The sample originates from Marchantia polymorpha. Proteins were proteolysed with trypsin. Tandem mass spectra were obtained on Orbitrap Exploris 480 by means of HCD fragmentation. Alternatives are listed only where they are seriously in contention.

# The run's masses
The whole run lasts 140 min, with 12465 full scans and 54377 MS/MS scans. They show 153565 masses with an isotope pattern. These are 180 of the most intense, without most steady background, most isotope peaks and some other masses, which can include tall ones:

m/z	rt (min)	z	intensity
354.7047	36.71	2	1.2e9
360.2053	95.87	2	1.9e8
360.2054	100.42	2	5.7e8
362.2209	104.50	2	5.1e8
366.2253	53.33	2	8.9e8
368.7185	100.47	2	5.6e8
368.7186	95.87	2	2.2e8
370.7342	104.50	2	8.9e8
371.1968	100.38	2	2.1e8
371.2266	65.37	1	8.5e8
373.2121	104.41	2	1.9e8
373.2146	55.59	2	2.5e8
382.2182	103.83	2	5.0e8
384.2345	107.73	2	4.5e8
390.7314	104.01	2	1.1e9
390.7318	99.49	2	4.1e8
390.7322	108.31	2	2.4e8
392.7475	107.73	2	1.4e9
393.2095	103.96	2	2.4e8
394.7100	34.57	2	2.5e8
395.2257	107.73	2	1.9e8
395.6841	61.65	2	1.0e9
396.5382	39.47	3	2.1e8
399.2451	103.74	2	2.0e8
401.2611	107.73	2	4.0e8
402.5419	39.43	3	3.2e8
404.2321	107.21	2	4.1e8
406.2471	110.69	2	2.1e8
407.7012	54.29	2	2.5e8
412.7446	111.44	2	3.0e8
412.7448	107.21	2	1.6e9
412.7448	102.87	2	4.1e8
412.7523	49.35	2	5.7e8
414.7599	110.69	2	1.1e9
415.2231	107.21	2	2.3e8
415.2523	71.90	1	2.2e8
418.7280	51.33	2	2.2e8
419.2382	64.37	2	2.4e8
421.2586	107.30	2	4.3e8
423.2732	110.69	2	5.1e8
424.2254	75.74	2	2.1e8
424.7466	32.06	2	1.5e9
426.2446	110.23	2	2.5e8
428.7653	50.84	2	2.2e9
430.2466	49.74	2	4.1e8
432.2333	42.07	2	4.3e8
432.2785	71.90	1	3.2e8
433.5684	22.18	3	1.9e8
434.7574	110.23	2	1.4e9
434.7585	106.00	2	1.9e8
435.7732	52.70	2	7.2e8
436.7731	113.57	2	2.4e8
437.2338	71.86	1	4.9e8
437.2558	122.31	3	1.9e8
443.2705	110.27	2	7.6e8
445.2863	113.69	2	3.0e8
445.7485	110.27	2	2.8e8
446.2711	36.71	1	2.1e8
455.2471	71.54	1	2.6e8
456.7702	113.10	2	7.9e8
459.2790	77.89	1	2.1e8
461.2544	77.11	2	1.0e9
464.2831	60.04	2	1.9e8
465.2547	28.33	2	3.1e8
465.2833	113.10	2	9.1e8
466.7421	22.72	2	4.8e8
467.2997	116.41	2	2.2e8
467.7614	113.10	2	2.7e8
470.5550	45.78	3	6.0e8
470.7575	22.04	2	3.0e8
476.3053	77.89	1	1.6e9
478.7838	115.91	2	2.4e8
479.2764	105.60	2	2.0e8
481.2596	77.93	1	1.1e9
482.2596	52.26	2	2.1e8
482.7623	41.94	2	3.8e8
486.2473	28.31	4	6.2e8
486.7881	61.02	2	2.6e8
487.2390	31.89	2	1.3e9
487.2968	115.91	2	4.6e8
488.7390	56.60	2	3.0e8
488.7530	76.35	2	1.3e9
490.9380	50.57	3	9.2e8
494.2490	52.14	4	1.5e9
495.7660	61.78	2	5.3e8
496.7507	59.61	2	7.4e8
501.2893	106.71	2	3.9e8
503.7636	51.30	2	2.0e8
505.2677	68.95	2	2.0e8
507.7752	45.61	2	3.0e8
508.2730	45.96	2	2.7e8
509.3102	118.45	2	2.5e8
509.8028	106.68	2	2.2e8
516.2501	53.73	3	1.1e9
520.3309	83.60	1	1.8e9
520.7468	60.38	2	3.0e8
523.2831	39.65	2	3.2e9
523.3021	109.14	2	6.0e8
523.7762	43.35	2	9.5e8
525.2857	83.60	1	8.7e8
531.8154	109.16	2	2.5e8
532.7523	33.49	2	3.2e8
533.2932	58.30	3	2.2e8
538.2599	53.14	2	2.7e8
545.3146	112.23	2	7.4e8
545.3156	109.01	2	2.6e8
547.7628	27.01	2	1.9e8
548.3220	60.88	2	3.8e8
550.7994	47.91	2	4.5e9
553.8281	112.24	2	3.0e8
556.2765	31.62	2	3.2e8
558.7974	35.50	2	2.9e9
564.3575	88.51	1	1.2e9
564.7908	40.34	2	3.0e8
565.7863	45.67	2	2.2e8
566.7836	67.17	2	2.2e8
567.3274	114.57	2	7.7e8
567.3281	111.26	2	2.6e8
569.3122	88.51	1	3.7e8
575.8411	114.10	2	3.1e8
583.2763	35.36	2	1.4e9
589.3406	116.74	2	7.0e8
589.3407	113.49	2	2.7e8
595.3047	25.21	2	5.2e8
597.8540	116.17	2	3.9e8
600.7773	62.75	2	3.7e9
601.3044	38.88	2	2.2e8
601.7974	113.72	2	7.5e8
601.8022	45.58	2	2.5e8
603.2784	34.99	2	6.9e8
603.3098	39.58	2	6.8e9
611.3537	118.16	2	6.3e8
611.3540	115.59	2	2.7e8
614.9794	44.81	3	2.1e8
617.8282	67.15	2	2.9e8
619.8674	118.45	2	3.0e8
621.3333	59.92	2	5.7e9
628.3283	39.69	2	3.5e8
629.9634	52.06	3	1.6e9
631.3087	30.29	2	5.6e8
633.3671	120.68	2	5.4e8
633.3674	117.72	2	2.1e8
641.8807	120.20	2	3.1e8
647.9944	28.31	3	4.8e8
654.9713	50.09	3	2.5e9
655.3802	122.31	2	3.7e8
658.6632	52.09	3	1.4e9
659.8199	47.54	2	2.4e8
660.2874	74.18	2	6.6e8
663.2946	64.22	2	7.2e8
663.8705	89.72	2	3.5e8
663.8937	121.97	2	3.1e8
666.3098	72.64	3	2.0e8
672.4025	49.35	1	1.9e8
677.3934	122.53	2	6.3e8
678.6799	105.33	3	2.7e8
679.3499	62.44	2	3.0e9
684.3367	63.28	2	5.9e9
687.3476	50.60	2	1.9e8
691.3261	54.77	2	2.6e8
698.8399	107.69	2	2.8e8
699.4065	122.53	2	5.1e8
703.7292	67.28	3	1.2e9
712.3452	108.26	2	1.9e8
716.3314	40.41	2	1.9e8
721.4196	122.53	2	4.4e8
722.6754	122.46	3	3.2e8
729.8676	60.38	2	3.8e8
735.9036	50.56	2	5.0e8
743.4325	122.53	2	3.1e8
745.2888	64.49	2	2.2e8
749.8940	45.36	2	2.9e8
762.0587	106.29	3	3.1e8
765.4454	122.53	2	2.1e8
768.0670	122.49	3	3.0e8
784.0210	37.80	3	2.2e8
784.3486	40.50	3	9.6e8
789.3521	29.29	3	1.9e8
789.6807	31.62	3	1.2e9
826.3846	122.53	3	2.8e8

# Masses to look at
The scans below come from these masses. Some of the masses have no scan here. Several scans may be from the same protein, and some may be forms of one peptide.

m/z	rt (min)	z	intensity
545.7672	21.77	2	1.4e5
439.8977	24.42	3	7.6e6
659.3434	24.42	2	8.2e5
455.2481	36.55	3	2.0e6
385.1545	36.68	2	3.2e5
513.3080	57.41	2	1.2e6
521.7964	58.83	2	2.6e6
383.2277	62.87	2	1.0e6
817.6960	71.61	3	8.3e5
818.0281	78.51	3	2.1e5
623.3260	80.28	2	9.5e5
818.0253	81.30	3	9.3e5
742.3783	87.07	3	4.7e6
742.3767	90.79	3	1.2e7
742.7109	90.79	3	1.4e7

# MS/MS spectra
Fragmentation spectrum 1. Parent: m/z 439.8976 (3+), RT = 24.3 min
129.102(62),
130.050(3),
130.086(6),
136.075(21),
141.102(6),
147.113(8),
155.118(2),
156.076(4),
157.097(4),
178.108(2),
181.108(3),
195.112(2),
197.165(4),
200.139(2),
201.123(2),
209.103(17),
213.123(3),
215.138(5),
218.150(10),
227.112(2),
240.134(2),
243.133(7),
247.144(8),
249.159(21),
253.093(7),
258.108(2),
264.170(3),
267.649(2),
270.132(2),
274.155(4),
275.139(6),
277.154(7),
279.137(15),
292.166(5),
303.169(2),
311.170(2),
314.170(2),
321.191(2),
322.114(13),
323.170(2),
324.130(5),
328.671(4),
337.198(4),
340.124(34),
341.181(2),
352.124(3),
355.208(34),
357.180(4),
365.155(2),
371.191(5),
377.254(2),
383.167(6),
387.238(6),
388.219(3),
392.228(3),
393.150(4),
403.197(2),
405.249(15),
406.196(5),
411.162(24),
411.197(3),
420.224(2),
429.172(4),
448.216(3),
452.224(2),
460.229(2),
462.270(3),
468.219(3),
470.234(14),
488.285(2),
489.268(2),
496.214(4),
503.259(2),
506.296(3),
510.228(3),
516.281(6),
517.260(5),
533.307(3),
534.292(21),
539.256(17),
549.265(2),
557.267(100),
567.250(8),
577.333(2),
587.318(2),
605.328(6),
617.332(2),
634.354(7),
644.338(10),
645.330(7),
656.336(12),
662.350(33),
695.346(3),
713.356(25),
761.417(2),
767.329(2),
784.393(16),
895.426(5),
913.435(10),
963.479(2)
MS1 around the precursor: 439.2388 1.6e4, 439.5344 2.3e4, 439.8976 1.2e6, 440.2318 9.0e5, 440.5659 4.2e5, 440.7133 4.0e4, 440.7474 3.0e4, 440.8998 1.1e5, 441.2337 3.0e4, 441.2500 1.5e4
Likeliest peptide: KYIEAGVSDHAK (prob. 99%)
Matched peaks: 129.102 (y1-H2O+), 130.086 (y1-NH3+), 136.075 (Imm-Y), 147.113 (y1+), 157.097 (int GV), 178.108 (y3++), 181.108 (int HA-CO), 200.139 (y2-H2O+), 201.123 (y2-NH3+), 209.103 (int HA), 215.138 (int IE-CO), 218.150 (y2+), 243.133 (int IE), 249.159 (int YI-CO), 253.093 (int DH), 258.108 (int EAG), 264.170 (a2+), 267.649 (b4++), 270.132 (y5-H2O++), 274.155 (b2-H2O+), 275.139 (b2-NH3+), 277.154 (int YI), 279.137 (y5++), 292.166 (b2+), 303.169 (b5++), 314.170 (int IEA), 322.114 (int SDH-H2O), 324.130 (int DHA), 328.671 (y6++), 337.198 (y3-H2O+), 340.124 (int SDH), 355.208 (y3+), 357.180 (y7++), 371.191 (int IEAG), 377.254 (a3+), 387.238 (b3-H2O+), 388.219 (b3-NH3+), 405.249 (b3+), 406.196 (int YIE), 411.162 (int SDHA), 448.216 (y9-H2O++), 452.224 (y4-H2O+), 470.234 (y4+), 506.296 (a4+), 516.281 (b4-H2O+), 517.260 (b4-NH3+), 534.292 (b4+), 539.256 (y5-H2O+), 557.267 (y5+), 577.333 (a5+), 587.318 (b5-H2O+), 605.328 (b5+), 634.354 (a6+), 644.338 (b6-H2O+), 645.330 (b6-NH3+), 656.336 (y6+), 662.350 (b6+), 695.346 (y7-H2O+), 713.356 (y7+), 761.417 (b7+), 784.393 (y8+), 895.426 (y9-H2O+), 913.435 (y9+), 963.479 (b9+)

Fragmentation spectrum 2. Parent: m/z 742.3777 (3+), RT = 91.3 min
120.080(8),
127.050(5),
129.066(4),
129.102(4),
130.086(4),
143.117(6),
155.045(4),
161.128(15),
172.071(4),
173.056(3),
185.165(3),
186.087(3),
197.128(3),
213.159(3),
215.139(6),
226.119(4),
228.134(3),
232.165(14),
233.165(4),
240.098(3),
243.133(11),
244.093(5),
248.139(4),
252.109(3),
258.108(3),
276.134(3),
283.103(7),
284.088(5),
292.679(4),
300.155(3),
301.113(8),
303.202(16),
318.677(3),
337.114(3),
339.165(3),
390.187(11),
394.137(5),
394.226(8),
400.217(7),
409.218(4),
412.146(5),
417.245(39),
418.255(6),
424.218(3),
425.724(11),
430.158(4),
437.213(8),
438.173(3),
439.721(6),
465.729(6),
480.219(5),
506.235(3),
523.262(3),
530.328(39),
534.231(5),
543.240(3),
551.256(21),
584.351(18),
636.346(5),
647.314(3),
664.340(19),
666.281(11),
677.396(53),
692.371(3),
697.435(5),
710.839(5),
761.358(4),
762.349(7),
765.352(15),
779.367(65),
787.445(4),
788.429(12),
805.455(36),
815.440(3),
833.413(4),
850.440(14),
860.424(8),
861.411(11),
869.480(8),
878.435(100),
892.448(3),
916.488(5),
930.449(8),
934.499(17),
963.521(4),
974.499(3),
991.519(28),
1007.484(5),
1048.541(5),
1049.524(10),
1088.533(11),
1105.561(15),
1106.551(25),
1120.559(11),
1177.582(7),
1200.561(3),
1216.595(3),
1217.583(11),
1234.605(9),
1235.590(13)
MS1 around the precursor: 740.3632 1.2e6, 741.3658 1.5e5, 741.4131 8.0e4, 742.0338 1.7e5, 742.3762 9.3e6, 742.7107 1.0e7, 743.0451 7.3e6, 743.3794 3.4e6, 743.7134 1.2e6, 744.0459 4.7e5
Likeliest peptide: unknown

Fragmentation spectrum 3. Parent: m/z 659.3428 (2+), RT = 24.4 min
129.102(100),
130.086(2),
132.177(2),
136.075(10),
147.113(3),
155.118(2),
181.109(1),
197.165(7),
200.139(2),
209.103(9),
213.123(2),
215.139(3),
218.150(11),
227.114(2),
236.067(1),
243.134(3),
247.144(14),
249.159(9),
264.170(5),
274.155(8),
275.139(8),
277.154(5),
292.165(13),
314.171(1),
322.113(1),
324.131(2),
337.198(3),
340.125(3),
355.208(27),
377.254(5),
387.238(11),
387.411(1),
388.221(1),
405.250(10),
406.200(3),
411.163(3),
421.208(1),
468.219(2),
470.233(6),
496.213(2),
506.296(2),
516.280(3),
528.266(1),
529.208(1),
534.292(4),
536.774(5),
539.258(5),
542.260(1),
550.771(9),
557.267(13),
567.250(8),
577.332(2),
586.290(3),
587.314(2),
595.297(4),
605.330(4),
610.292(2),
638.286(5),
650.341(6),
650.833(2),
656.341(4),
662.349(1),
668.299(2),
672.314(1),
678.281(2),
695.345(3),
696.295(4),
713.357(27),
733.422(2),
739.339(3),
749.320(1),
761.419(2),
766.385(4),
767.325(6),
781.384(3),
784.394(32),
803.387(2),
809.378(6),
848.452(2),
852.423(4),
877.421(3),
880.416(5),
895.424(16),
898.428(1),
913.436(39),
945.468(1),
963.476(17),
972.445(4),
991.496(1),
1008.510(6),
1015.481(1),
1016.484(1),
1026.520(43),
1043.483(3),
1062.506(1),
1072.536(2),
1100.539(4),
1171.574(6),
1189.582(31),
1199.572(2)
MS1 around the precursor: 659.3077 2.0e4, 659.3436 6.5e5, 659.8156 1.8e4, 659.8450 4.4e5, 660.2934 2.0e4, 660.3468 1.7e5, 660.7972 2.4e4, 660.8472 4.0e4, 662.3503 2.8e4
The same neutral mass as scan 1, at another charge and at about the same time. Recurring here: scan 1's y2+, y3+, y4+, y5+, y6+, y7+, y8+ and y9+.
Likeliest peptide: KYIEAGVSDHAK (prob. 99%)
Matched peaks: 129.102 (y1-H2O+), 130.086 (y1-NH3+), 136.075 (Imm-Y), 147.113 (y1+), 181.109 (int HA-CO), 200.139 (y2-H2O+), 209.103 (int HA), 215.139 (int IE-CO), 218.150 (y2+), 243.134 (int IE), 249.159 (int YI-CO), 264.170 (a2+), 274.155 (b2-H2O+), 275.139 (b2-NH3+), 277.154 (int YI), 292.165 (b2+), 314.171 (int IEA), 322.113 (int SDH-H2O), 324.131 (int DHA), 337.198 (y3-H2O+), 340.125 (int SDH), 355.208 (y3+), 377.254 (a3+), 387.238 (b3-H2O+), 388.221 (b3-NH3+), 405.250 (b3+), 406.200 (int YIE), 411.163 (int SDHA), 470.233 (y4+), 506.296 (a4+), 516.280 (b4-H2O+), 534.292 (b4+), 539.258 (y5-H2O+), 542.260 (b10-NH3++), 550.771 (b10++), 557.267 (y5+), 577.332 (a5+), 586.290 (b11++), 587.314 (b5-H2O+), 595.297 (y11++), 605.330 (b5+), 650.341 (precursor-H2O++), 650.833 (precursor-NH3++), 656.341 (y6+), 662.349 (b6+), 695.345 (y7-H2O+), 713.357 (y7+), 733.422 (a7+), 761.419 (b7+), 766.385 (y8-H2O+), 784.394 (y8+), 848.452 (b8+), 895.424 (y9-H2O+), 913.436 (y9+), 945.468 (b9-H2O+), 963.476 (b9+), 1008.510 (y10-H2O+), 1026.520 (y10+), 1072.536 (a10+), 1100.539 (b10+), 1171.574 (b11+), 1189.582 (y11+)

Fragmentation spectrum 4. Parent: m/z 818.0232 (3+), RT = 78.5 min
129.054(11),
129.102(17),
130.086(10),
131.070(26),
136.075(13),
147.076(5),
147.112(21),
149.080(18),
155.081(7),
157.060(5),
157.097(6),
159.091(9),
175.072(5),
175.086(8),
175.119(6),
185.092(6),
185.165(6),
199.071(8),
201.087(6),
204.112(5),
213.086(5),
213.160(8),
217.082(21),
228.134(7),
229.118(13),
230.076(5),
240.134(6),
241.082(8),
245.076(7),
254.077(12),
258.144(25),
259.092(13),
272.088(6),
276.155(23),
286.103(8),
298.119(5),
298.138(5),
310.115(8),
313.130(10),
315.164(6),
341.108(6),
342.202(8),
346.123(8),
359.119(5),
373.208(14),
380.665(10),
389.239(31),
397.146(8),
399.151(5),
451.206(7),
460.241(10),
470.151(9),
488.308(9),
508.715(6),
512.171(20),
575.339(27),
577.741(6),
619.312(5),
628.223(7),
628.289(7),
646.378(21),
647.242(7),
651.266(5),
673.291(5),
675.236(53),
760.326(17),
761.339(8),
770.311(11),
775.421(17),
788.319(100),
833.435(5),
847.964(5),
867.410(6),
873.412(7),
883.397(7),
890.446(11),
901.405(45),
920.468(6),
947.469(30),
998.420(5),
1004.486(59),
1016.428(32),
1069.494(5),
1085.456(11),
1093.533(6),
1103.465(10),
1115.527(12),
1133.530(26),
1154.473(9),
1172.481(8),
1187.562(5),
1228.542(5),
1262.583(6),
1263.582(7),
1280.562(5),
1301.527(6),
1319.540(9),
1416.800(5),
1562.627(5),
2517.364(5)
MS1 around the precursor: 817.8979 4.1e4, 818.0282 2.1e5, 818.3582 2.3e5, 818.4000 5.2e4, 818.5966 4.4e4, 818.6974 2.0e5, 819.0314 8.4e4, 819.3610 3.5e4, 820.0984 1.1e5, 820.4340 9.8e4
Likeliest peptide: N[+0.9840]GHSDYLLDSSEEGGDEASVIEK (prob. 98%)
Matched peaks: 129.102 (y1-H2O+), 130.086 (y1-NH3+), 136.075 (Imm-Y), 147.076 (int SS-CO), 147.112 (y1+), 157.060 (int SS-H2O), 175.072 (int SS), 185.165 (int VI-CO), 199.071 (int SE-H2O), 201.087 (int EA), 213.160 (int VI), 217.082 (int SE), 229.118 (int LD), 230.076 (int GGD), 241.082 (int EE-H2O), 245.076 (int DE), 258.144 (y2-H2O+), 259.092 (int EE), 276.155 (y2+), 310.115 (b3+), 342.202 (int LLD), 346.123 (int SEE), 359.119 (int EGGD), 389.239 (y3+), 397.146 (b4+), 451.206 (b8++), 488.308 (y4+), 508.715 (b9++), 512.171 (b5+), 575.339 (y5+), 646.378 (y6+), 647.242 (a6+), 651.266 (b12-H2O++), 675.236 (b6+), 760.326 (a7+), 770.311 (b7-H2O+), 775.421 (y7+), 788.319 (b7+), 873.412 (y8-NH3+), 883.397 (b8-H2O+), 890.446 (y8+), 901.405 (b8+), 947.469 (y9+), 998.420 (b9-H2O+), 1004.486 (y10+), 1016.428 (b9+), 1085.456 (b10-H2O+), 1103.465 (b10+), 1115.527 (y11-H2O+), 1133.530 (y11+), 1172.481 (b11-H2O+), 1262.583 (y12+), 1263.582 (y12+ isotope), 1301.527 (b12-H2O+), 1319.540 (b12+), 1562.627 (b15+)

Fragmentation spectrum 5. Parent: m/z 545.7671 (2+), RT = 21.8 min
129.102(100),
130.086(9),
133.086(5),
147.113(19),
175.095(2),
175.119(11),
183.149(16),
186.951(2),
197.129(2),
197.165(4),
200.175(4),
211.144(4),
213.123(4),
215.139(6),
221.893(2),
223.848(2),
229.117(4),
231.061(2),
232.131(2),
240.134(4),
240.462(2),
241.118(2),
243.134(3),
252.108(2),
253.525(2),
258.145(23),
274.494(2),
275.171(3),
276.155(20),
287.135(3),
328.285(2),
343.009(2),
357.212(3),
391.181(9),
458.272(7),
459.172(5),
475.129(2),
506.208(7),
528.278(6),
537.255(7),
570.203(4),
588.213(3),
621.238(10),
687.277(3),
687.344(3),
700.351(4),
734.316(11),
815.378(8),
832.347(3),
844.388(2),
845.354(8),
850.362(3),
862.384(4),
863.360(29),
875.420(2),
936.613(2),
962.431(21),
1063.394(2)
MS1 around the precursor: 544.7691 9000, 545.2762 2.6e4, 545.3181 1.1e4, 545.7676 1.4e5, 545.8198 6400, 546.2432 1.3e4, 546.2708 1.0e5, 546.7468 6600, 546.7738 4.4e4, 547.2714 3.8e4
Likeliest peptide: KVEIDDDQ[+0.9840]K (prob. 99%)
Matched peaks: 129.102 (y1-H2O+), 130.086 (y1-NH3+), 147.113 (y1+), 200.175 (a2+), 211.144 (b2-NH3+), 258.145 (y2-H2O+), 276.155 (y2+), 357.212 (b3+), 391.181 (y3+), 459.172 (int IDDD), 475.129 (int DDDQ[+0.9840]), 506.208 (y4+), 537.255 (precursor-NH3++), 621.238 (y5+), 700.351 (b6+), 734.316 (y6+), 815.378 (b7+), 845.354 (y7-H2O+), 863.360 (y7+), 962.431 (y8+)

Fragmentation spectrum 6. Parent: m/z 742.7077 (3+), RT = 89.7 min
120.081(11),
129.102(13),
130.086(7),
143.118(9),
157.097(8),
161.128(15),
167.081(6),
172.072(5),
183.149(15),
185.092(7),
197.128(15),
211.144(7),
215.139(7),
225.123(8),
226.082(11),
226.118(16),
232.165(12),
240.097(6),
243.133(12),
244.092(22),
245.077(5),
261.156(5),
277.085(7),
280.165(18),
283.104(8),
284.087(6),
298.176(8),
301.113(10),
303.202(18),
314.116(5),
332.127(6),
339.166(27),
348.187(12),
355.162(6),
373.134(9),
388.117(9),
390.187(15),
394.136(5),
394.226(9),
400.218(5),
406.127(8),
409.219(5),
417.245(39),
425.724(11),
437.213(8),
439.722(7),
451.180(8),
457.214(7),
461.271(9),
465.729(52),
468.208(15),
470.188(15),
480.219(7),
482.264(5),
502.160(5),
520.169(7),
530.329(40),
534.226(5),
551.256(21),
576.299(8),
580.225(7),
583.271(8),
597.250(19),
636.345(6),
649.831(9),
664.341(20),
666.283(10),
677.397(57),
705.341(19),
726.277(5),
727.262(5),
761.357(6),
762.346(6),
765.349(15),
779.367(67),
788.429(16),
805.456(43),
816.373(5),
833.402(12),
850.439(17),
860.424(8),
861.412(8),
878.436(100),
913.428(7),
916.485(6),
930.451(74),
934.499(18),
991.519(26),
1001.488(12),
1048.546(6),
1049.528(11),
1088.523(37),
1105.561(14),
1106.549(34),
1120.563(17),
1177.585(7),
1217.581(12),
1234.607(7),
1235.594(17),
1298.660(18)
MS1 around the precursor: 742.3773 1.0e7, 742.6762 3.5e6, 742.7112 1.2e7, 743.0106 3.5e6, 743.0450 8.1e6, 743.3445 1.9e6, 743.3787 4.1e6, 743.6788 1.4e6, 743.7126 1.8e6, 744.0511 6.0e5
Likeliest peptide: unknown

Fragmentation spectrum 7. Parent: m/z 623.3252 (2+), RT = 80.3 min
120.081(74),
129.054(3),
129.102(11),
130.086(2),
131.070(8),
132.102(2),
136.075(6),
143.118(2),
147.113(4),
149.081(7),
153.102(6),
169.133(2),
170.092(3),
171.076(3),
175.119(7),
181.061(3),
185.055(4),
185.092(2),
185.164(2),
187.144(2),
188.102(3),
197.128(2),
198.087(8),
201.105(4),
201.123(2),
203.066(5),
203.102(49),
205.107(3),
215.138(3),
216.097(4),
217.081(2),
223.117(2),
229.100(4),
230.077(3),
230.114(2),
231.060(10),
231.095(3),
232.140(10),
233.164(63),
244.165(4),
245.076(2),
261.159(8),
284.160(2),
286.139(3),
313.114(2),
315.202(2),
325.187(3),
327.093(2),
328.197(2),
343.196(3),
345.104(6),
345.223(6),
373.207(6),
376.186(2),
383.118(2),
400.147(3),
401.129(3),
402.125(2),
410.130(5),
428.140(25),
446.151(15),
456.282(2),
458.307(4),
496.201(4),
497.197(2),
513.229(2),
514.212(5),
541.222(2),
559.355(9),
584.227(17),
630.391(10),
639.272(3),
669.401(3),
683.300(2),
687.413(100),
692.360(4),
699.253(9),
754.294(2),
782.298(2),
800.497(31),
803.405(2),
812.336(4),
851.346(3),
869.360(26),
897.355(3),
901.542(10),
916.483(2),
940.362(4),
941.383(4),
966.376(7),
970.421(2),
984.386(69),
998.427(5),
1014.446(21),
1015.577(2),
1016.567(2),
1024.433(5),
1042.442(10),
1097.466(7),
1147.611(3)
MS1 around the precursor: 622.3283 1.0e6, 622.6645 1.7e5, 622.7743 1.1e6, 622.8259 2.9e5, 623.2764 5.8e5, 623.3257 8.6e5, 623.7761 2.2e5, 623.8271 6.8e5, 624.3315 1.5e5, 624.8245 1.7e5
Likeliest peptide: DDNTIGATLIGR (prob. 99%)
Matched peaks: 175.119 (y1+), 203.066 (a2+), 230.114 (int GAT), 231.060 (b2+), 232.140 (y2+), 327.093 (b3-H2O+), 328.197 (y3-NH3+), 343.196 (int TIGA), 345.104 (b3+), 345.223 (y3+), 428.140 (b4-H2O+), 446.151 (b4+), 458.307 (y4+), 541.222 (b5-H2O+), 559.355 (y5+), 630.391 (y6+), 669.401 (y7-H2O+), 687.413 (y7+), 800.497 (y8+), 901.542 (y9+), 1015.577 (y10+)

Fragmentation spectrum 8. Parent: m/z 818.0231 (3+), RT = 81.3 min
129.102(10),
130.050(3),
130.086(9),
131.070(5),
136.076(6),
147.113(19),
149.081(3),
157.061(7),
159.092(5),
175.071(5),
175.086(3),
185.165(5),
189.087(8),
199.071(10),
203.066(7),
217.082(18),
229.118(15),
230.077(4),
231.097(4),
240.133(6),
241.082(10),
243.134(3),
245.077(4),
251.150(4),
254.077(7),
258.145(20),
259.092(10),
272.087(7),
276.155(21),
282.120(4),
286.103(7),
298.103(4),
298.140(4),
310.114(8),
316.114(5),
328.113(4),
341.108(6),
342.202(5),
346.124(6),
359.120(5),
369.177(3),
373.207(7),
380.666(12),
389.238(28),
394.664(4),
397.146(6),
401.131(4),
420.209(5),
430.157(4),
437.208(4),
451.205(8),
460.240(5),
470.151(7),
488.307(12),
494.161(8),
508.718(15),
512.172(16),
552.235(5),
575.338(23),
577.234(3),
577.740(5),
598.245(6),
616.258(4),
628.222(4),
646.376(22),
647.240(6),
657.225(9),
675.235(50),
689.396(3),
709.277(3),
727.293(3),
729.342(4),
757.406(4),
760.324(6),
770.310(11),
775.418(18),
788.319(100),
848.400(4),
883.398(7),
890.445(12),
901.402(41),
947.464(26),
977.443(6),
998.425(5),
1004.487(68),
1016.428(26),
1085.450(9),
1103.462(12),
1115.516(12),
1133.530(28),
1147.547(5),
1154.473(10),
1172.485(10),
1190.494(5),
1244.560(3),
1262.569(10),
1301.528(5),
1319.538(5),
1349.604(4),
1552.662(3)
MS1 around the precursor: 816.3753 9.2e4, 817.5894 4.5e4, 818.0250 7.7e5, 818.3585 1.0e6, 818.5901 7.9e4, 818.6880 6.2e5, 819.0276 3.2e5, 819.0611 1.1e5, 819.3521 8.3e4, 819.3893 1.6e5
The same precursor as scan 4, but 3 min later. The peaks in common include scan 4's y5+, y6+, y7+, y8+, y9+, y10+, y11+ and y12+.
Likeliest peptide: N[+0.9840]GHSDYLLDSSEEGGDEASVIEK (prob. 98%)
Matched peaks: 129.102 (y1-H2O+), 130.086 (y1-NH3+), 136.076 (Imm-Y), 147.113 (y1+), 157.061 (int SS-H2O), 175.071 (int SS), 189.087 (int SE-CO), 199.071 (int SE-H2O), 203.066 (int SD), 217.082 (int SE), 229.118 (int LD), 230.077 (int GGD), 231.097 (int EE-CO), 241.082 (int EE-H2O), 243.134 (int IE), 245.077 (int DE), 258.145 (y2-H2O+), 259.092 (int EE), 276.155 (y2+), 282.120 (a3+), 298.103 (int EEG-H2O), 310.114 (b3+), 316.114 (int EEG), 328.113 (int SEE-H2O), 342.202 (int LLD), 346.124 (int SEE), 359.120 (int EGGD), 389.238 (y3+), 394.664 (b7++), 397.146 (b4+), 437.208 (y8-NH3++), 451.205 (b8++), 488.307 (y4+), 494.161 (b5-H2O+), 508.718 (b9++), 512.172 (b5+), 552.235 (b10++), 575.338 (y5+), 646.376 (y6+), 647.240 (a6+), 657.225 (b6-H2O+), 675.235 (b6+), 757.406 (y7-H2O+), 760.324 (a7+), 770.310 (b7-H2O+), 775.418 (y7+), 788.319 (b7+), 883.398 (b8-H2O+), 890.445 (y8+), 901.402 (b8+), 947.464 (y9+), 998.425 (b9-H2O+), 1004.487 (y10+), 1016.428 (b9+), 1085.450 (b10-H2O+), 1103.462 (b10+), 1115.516 (y11-H2O+), 1133.530 (y11+), 1172.485 (b11-H2O+), 1190.494 (b11+), 1244.560 (y12-H2O+), 1262.569 (y12+), 1301.528 (b12-H2O+), 1319.538 (b12+), 1349.604 (y13+)

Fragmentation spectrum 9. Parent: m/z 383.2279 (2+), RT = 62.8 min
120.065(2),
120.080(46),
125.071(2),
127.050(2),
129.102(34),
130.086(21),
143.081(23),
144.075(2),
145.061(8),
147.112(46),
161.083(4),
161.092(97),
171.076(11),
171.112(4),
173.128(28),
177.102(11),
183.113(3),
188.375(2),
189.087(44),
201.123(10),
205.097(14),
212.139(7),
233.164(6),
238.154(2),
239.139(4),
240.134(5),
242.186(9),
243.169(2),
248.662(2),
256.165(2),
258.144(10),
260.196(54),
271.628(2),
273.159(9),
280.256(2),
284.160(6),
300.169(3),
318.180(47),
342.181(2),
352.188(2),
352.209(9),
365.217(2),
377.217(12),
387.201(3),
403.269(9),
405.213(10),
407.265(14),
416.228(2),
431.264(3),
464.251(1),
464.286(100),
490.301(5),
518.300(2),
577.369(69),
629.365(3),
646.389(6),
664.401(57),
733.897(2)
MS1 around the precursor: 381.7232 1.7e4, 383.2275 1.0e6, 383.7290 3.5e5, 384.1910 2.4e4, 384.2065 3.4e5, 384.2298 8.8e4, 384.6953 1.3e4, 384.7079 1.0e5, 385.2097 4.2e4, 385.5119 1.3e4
Likeliest peptide: TSIGFLK (prob. 95%)
Matched peaks: 120.080 (Imm-F), 129.102 (y1-H2O+), 130.086 (y1-NH3+), 147.112 (y1+), 161.092 (a2+), 171.076 (b2-H2O+), 171.112 (int IG), 173.128 (int SI-CO), 177.102 (int GF-CO), 183.113 (int SI-H2O), 189.087 (b2+), 201.123 (int SI), 205.097 (int GF), 240.134 (int SIG-H2O), 242.186 (y2-H2O+), 243.169 (y2-NH3+), 258.144 (int SIG), 260.196 (y2+), 284.160 (b3-H2O+), 318.180 (int IGF), 405.213 (int SIGF), 407.265 (y3+), 431.264 (int IGFL), 464.286 (y4+), 577.369 (y5+), 646.389 (y6-H2O+), 664.401 (y6+)

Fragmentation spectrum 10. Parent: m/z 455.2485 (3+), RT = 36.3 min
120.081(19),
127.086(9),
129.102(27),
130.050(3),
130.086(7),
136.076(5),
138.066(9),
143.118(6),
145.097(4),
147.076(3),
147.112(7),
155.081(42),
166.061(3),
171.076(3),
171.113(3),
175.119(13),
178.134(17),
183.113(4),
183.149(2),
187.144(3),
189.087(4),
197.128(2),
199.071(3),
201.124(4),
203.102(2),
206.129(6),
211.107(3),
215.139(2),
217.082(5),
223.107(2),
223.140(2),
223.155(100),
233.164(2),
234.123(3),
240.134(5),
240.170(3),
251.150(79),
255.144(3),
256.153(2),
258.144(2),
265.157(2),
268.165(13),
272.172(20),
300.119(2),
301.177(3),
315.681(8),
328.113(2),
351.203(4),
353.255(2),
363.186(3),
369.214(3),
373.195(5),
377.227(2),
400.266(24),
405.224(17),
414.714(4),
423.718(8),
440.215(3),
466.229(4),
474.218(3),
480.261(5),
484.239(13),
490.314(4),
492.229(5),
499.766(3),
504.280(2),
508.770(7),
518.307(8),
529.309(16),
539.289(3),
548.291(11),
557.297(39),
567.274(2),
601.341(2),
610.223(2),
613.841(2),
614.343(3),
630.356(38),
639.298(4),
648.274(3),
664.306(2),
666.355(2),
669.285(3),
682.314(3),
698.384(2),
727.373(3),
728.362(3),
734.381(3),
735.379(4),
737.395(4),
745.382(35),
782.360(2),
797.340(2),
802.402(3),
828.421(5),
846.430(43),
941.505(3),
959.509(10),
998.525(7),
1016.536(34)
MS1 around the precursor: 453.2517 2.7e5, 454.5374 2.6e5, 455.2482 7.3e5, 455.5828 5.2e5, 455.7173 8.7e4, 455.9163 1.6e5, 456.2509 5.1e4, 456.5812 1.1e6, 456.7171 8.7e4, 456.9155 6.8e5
Likeliest peptide: HLPGLTDTEKPR (prob. 99%)
Matched peaks: 127.086 (int PG-CO), 143.118 (int GL-CO), 155.081 (int PG), 171.113 (int GL), 175.119 (y1+), 187.144 (int LT-CO), 189.087 (int TD-CO), 197.128 (int LT-H2O), 199.071 (int TD-H2O), 215.139 (int LT), 217.082 (int TD), 223.155 (a2+), 240.134 (int EK-H2O), 251.150 (b2+), 255.144 (y2-NH3+), 256.153 (y4-H2O++), 258.144 (int EK), 265.157 (y4++), 268.165 (int LPG), 272.172 (y2+), 301.177 (b6-H2O++), 315.681 (y5++), 369.214 (int PGLT), 373.195 (y6++), 377.227 (a4+), 400.266 (y3+), 405.224 (b4+), 414.714 (y7-H2O++), 423.718 (y7++), 474.218 (int DTEK), 480.261 (y8++), 484.239 (int PGLTD), 490.314 (a5+), 499.766 (y9-H2O++), 508.770 (y9++), 518.307 (b5+), 529.309 (y4+), 548.291 (y10-H2O++), 557.297 (y10++), 601.341 (b6-H2O+), 613.841 (y11++), 614.343 (y11++ isotope), 630.356 (y5+), 727.373 (y6-H2O+), 728.362 (y6-NH3+), 734.381 (b7+), 745.382 (y6+), 828.421 (y7-H2O+), 846.430 (y7+), 941.505 (y8-H2O+), 959.509 (y8+), 998.525 (y9-H2O+), 1016.536 (y9+)
Probably co-isolated: GGNDHEIFESEK, 3+, precursor 454.54. Ions: 147.112 (y1+), 363.186 (y3+), 492.229 (y4+), 610.223 (b6+), 639.298 (y5+)

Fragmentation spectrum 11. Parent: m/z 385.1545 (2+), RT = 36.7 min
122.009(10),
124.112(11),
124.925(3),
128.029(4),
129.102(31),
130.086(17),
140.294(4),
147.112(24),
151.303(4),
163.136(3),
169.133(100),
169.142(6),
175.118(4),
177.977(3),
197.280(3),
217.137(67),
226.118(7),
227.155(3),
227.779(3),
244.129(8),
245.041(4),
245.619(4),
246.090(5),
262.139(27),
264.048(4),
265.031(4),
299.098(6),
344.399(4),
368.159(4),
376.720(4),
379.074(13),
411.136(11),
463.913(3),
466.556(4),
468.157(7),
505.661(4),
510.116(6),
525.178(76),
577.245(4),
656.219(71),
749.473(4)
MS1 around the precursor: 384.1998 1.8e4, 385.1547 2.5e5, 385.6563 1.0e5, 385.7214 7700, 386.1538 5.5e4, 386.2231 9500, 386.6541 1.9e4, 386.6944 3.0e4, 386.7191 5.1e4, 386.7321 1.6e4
Likeliest peptide: IMGGC[+45.9877]DK (prob. 99%)
Matched peaks: 129.102 (y1-H2O+), 130.086 (y1-NH3+), 147.112 (y1+), 217.137 (a2+), 244.129 (y2-H2O+), 246.090 (int MGG), 262.139 (y2+), 264.048 (int GGC[+45.9877]), 265.031 (int C[+45.9877]D), 379.074 (int GGC[+45.9877]D), 411.136 (y3+), 468.157 (y4+), 525.178 (y5+), 656.219 (y6+)

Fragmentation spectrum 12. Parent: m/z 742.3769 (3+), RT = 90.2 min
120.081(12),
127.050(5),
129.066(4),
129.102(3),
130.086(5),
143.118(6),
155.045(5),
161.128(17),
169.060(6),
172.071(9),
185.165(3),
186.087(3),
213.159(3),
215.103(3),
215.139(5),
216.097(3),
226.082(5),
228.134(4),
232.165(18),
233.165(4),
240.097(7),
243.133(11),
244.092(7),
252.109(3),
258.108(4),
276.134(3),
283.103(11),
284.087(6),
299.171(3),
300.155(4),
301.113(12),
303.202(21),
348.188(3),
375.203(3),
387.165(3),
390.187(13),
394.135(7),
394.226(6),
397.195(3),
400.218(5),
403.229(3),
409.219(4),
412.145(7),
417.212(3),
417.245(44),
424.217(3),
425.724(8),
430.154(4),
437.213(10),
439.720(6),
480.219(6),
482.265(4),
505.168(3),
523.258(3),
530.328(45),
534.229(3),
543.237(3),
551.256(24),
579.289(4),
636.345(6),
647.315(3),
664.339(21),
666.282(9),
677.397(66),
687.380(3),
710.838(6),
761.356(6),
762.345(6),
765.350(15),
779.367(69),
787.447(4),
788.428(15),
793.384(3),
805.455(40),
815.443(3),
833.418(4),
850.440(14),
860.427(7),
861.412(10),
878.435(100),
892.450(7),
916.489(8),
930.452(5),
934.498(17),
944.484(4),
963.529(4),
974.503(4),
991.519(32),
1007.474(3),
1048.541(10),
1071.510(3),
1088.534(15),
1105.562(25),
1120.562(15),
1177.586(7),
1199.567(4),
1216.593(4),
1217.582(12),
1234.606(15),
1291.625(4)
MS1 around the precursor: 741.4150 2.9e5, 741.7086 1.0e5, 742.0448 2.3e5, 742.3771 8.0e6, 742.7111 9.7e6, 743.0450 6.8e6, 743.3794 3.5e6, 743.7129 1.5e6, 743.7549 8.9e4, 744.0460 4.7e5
Likeliest peptide: QDHVDAVLGLM[+15.9949]DRLGHPAHK (prob. 35%); alternatively QDHVDAVLLGM[+15.9949]DRLGHPAHK (prob. 5%)
Matched peaks (first sequence): 129.102 (y1-H2O+), 130.086 (y1-NH3+), 216.097 (a2+), 226.082 (b2-H2O+), 244.092 (b2+), 439.720 (b8++), 480.219 (b4+), 666.282 (b6+), 765.350 (b7+), 850.440 (a8+), 860.427 (b8-H2O+), 861.412 (b8-NH3+), 878.435 (b8+), 991.519 (y18++), 1048.541 (b10+), 1177.586 (y10+)

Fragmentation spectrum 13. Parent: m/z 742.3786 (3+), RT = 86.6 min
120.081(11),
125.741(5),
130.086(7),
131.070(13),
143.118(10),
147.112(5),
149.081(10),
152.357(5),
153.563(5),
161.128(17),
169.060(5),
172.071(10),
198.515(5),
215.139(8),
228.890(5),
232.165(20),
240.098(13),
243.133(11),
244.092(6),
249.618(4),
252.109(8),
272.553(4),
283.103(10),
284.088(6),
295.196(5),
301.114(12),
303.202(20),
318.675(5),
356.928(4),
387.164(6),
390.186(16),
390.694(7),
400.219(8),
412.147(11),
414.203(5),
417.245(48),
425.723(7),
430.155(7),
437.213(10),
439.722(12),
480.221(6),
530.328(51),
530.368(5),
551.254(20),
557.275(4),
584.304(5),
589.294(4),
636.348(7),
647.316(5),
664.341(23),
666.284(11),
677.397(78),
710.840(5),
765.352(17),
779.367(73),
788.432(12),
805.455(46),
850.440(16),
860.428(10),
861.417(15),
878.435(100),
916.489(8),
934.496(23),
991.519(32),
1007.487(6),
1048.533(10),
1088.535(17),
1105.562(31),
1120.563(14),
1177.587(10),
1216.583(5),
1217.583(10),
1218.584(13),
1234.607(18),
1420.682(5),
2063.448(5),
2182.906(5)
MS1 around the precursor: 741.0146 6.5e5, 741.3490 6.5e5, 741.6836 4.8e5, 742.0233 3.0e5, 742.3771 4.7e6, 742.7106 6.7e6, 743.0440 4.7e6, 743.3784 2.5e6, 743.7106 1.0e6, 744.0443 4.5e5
Likeliest peptide: QDHVDAVLGLM[+15.9949]DRLGHPAHK (prob. 70%)
Matched peaks: 130.086 (y1-NH3+), 147.112 (y1+), 244.092 (b2+), 439.722 (b8++), 480.221 (b4+), 589.294 (y10++), 666.284 (b6+), 765.352 (b7+), 850.440 (a8+), 860.428 (b8-H2O+), 861.417 (b8-NH3+), 878.435 (b8+), 991.519 (y18++), 1048.533 (b10+), 1177.587 (y10+)

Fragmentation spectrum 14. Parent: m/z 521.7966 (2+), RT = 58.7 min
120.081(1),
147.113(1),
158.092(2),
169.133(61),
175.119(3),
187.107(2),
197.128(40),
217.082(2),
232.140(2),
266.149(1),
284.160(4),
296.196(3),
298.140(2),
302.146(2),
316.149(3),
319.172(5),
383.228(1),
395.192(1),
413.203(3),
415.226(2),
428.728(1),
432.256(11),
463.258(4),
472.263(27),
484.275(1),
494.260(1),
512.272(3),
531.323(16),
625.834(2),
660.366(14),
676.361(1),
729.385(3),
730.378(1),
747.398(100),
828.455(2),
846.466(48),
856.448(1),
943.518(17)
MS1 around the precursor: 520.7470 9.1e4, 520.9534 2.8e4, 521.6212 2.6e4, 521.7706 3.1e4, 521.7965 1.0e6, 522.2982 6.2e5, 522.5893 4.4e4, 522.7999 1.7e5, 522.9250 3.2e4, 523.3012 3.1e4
Likeliest peptide: VPVSEVLSGR (prob. 99%)
Matched peaks: 158.092 (y1-NH3+), 169.133 (a2+), 175.119 (y1+), 187.107 (int VS), 197.128 (b2+), 217.082 (int SE), 232.140 (y2+), 266.149 (int PVS-H2O), 284.160 (int PVS), 296.196 (b3+), 298.140 (int VSE-H2O), 302.146 (y3-NH3+), 316.149 (int VSE), 319.172 (y3+), 383.228 (b4+), 413.203 (int PVSE), 415.226 (y4-NH3+), 432.256 (y4+), 463.258 (y9-H2O++), 472.263 (y9++), 484.275 (a5+), 494.260 (b5-H2O+), 512.272 (b5+), 531.323 (y5+), 660.366 (y6+), 729.385 (y7-H2O+), 730.378 (y7-NH3+), 747.398 (y7+), 828.455 (y8-H2O+), 846.466 (y8+), 943.518 (y9+)

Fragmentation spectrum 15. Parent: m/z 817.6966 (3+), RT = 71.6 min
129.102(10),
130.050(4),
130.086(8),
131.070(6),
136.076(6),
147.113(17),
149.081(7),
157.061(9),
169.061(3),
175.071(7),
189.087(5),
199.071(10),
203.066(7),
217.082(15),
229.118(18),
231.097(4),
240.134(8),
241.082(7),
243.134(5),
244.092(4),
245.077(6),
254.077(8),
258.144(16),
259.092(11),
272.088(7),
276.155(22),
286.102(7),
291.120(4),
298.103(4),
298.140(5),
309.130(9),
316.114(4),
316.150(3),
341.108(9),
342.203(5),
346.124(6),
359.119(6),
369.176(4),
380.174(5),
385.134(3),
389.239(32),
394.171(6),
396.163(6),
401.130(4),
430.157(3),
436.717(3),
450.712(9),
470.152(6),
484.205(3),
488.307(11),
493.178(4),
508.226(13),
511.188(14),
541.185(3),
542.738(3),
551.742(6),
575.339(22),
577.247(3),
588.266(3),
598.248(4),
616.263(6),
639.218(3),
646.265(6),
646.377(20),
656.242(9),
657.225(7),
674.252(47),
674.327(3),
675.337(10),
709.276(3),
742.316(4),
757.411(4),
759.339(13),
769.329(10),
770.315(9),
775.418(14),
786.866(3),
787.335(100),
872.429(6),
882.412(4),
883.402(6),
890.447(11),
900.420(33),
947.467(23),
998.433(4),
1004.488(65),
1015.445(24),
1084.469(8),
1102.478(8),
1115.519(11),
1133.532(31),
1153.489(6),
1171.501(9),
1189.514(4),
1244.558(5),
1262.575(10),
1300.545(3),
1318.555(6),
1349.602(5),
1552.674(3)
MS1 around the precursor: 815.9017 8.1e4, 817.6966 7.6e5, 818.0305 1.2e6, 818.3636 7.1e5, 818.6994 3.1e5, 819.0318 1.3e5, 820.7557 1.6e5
Relative to scan 8, this peptide measures about 0.98 Da lighter. Recurring here: that scan's y6+, y7+, y8+, y9+, y10+, y11+, y12+ and y13+. Moved by the same mass: scan 8's b3+ to 309.130, b4+ to 396.163, b5+ to 511.188, b6+ to 674.252, b7+ to 787.335.
Likeliest peptide: NGHSDYLLDSSEEGGDEASVIEK (prob. 99%)
Matched peaks: 129.102 (y1-H2O+), 130.086 (y1-NH3+), 136.076 (Imm-Y), 147.113 (y1+), 157.061 (int SS-H2O), 175.071 (int SS), 189.087 (int SE-CO), 199.071 (int SE-H2O), 203.066 (int SD), 217.082 (int SE), 229.118 (int LD), 231.097 (int EE-CO), 241.082 (int EE-H2O), 243.134 (int IE), 244.092 (int EGG), 245.077 (int DE), 258.144 (y2-H2O+), 259.092 (int EE), 276.155 (y2+), 291.120 (b3-H2O+), 298.103 (int EEG-H2O), 298.140 (int LDS-H2O), 309.130 (b3+), 316.114 (int EEG), 316.150 (int LDS), 342.203 (int LLD), 346.124 (int SEE), 359.119 (int EGGD), 389.239 (y3+), 394.171 (b7++), 396.163 (b4+), 436.717 (y8-H2O++), 450.712 (b8++), 488.307 (y4+), 493.178 (b5-H2O+), 508.226 (b9++), 511.188 (b5+), 542.738 (b10-H2O++), 551.742 (b10++), 575.339 (y5+), 646.377 (y6+), 656.242 (b6-H2O+), 657.225 (b6-NH3+), 674.252 (b6+), 757.411 (y7-H2O+), 759.339 (a7+), 769.329 (b7-H2O+), 770.315 (b7-NH3+), 775.418 (y7+), 787.335 (b7+), 872.429 (y8-H2O+), 882.412 (b8-H2O+), 890.447 (y8+), 900.420 (b8+), 947.467 (y9+), 1004.488 (y10+), 1015.445 (b9+), 1084.469 (b10-H2O+), 1102.478 (b10+), 1115.519 (y11-H2O+), 1133.532 (y11+), 1171.501 (b11-H2O+), 1189.514 (b11+), 1244.558 (y12-H2O+), 1262.575 (y12+), 1300.545 (b12-H2O+), 1318.555 (b12+), 1349.602 (y13+)

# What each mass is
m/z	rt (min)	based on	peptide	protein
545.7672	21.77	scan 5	KVEIDDDQ[+0.9840]K	40S ribosomal protein S6 (A0A176VUQ7)
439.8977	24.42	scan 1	KYIEAGVSDHAK	H(+)-exporting diphosphatase (A0A176WKK0)
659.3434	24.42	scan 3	KYIEAGVSDHAK	H(+)-exporting diphosphatase (A0A176WKK0)
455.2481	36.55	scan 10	HLPGLTDTEKPR	40S ribosomal protein S6 (A0A176VUQ7)
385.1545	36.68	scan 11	IMGGC[+45.9877]DK	40S ribosomal protein S6 (A0A176VUQ7)
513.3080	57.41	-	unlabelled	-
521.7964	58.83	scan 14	VPVSEVLSGR	Phospholipase D (A0AAF6AZG3)
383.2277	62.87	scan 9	TSIGFLK	Phospholipase D (A0AAF6AZG3)
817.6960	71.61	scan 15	NGHSDYLLDSSEEGGDEASVIEK	H(+)-exporting diphosphatase (A0A176WKK0)
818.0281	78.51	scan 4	N[+0.9840]GHSDYLLDSSEEGGDEASVIEK	H(+)-exporting diphosphatase (A0A176WKK0)
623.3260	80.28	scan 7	DDNTIGATLIGR	Phospholipase D (A0AAF6AZG3)
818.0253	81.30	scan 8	N[+0.9840]GHSDYLLDSSEEGGDEASVIEK	H(+)-exporting diphosphatase (A0A176WKK0)
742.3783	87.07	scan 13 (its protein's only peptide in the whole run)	QDHVDAVLGLM[+15.9949]DRLGHPAHK (uncertain)	Smr domain-containing protein (A0AAF6B072), if the peptide is right (rests on one peptide)
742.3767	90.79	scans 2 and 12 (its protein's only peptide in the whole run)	QDHVDAVLGLM[+15.9949]DRLGHPAHK (only a guess)	Smr domain-containing protein (A0AAF6B072), if the peptide is right (rests on one peptide)
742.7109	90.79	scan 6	unlabelled	-

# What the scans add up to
- Scans 1, 3, 4, 8 and 15: 2 peptides of H(+)-exporting diphosphatase (AXG93_4689s1650, A0A176WKK0). These scans cover residues 49-71 and 694-705 of its 766 residues.
- Scans 5, 10 and 11: 3 peptides of 40S ribosomal protein S6 (AXG93_4316s1390, A0A176VUQ7). These scans cover residues 49-57, 86-92 and 156-167 of its 282 residues.
- Scans 7, 9 and 14: 3 peptides of Phospholipase D (Mp_3g10710, A0AAF6AZG3). These scans cover residues 101-112, 115-124 and 282-288 of its 812 residues.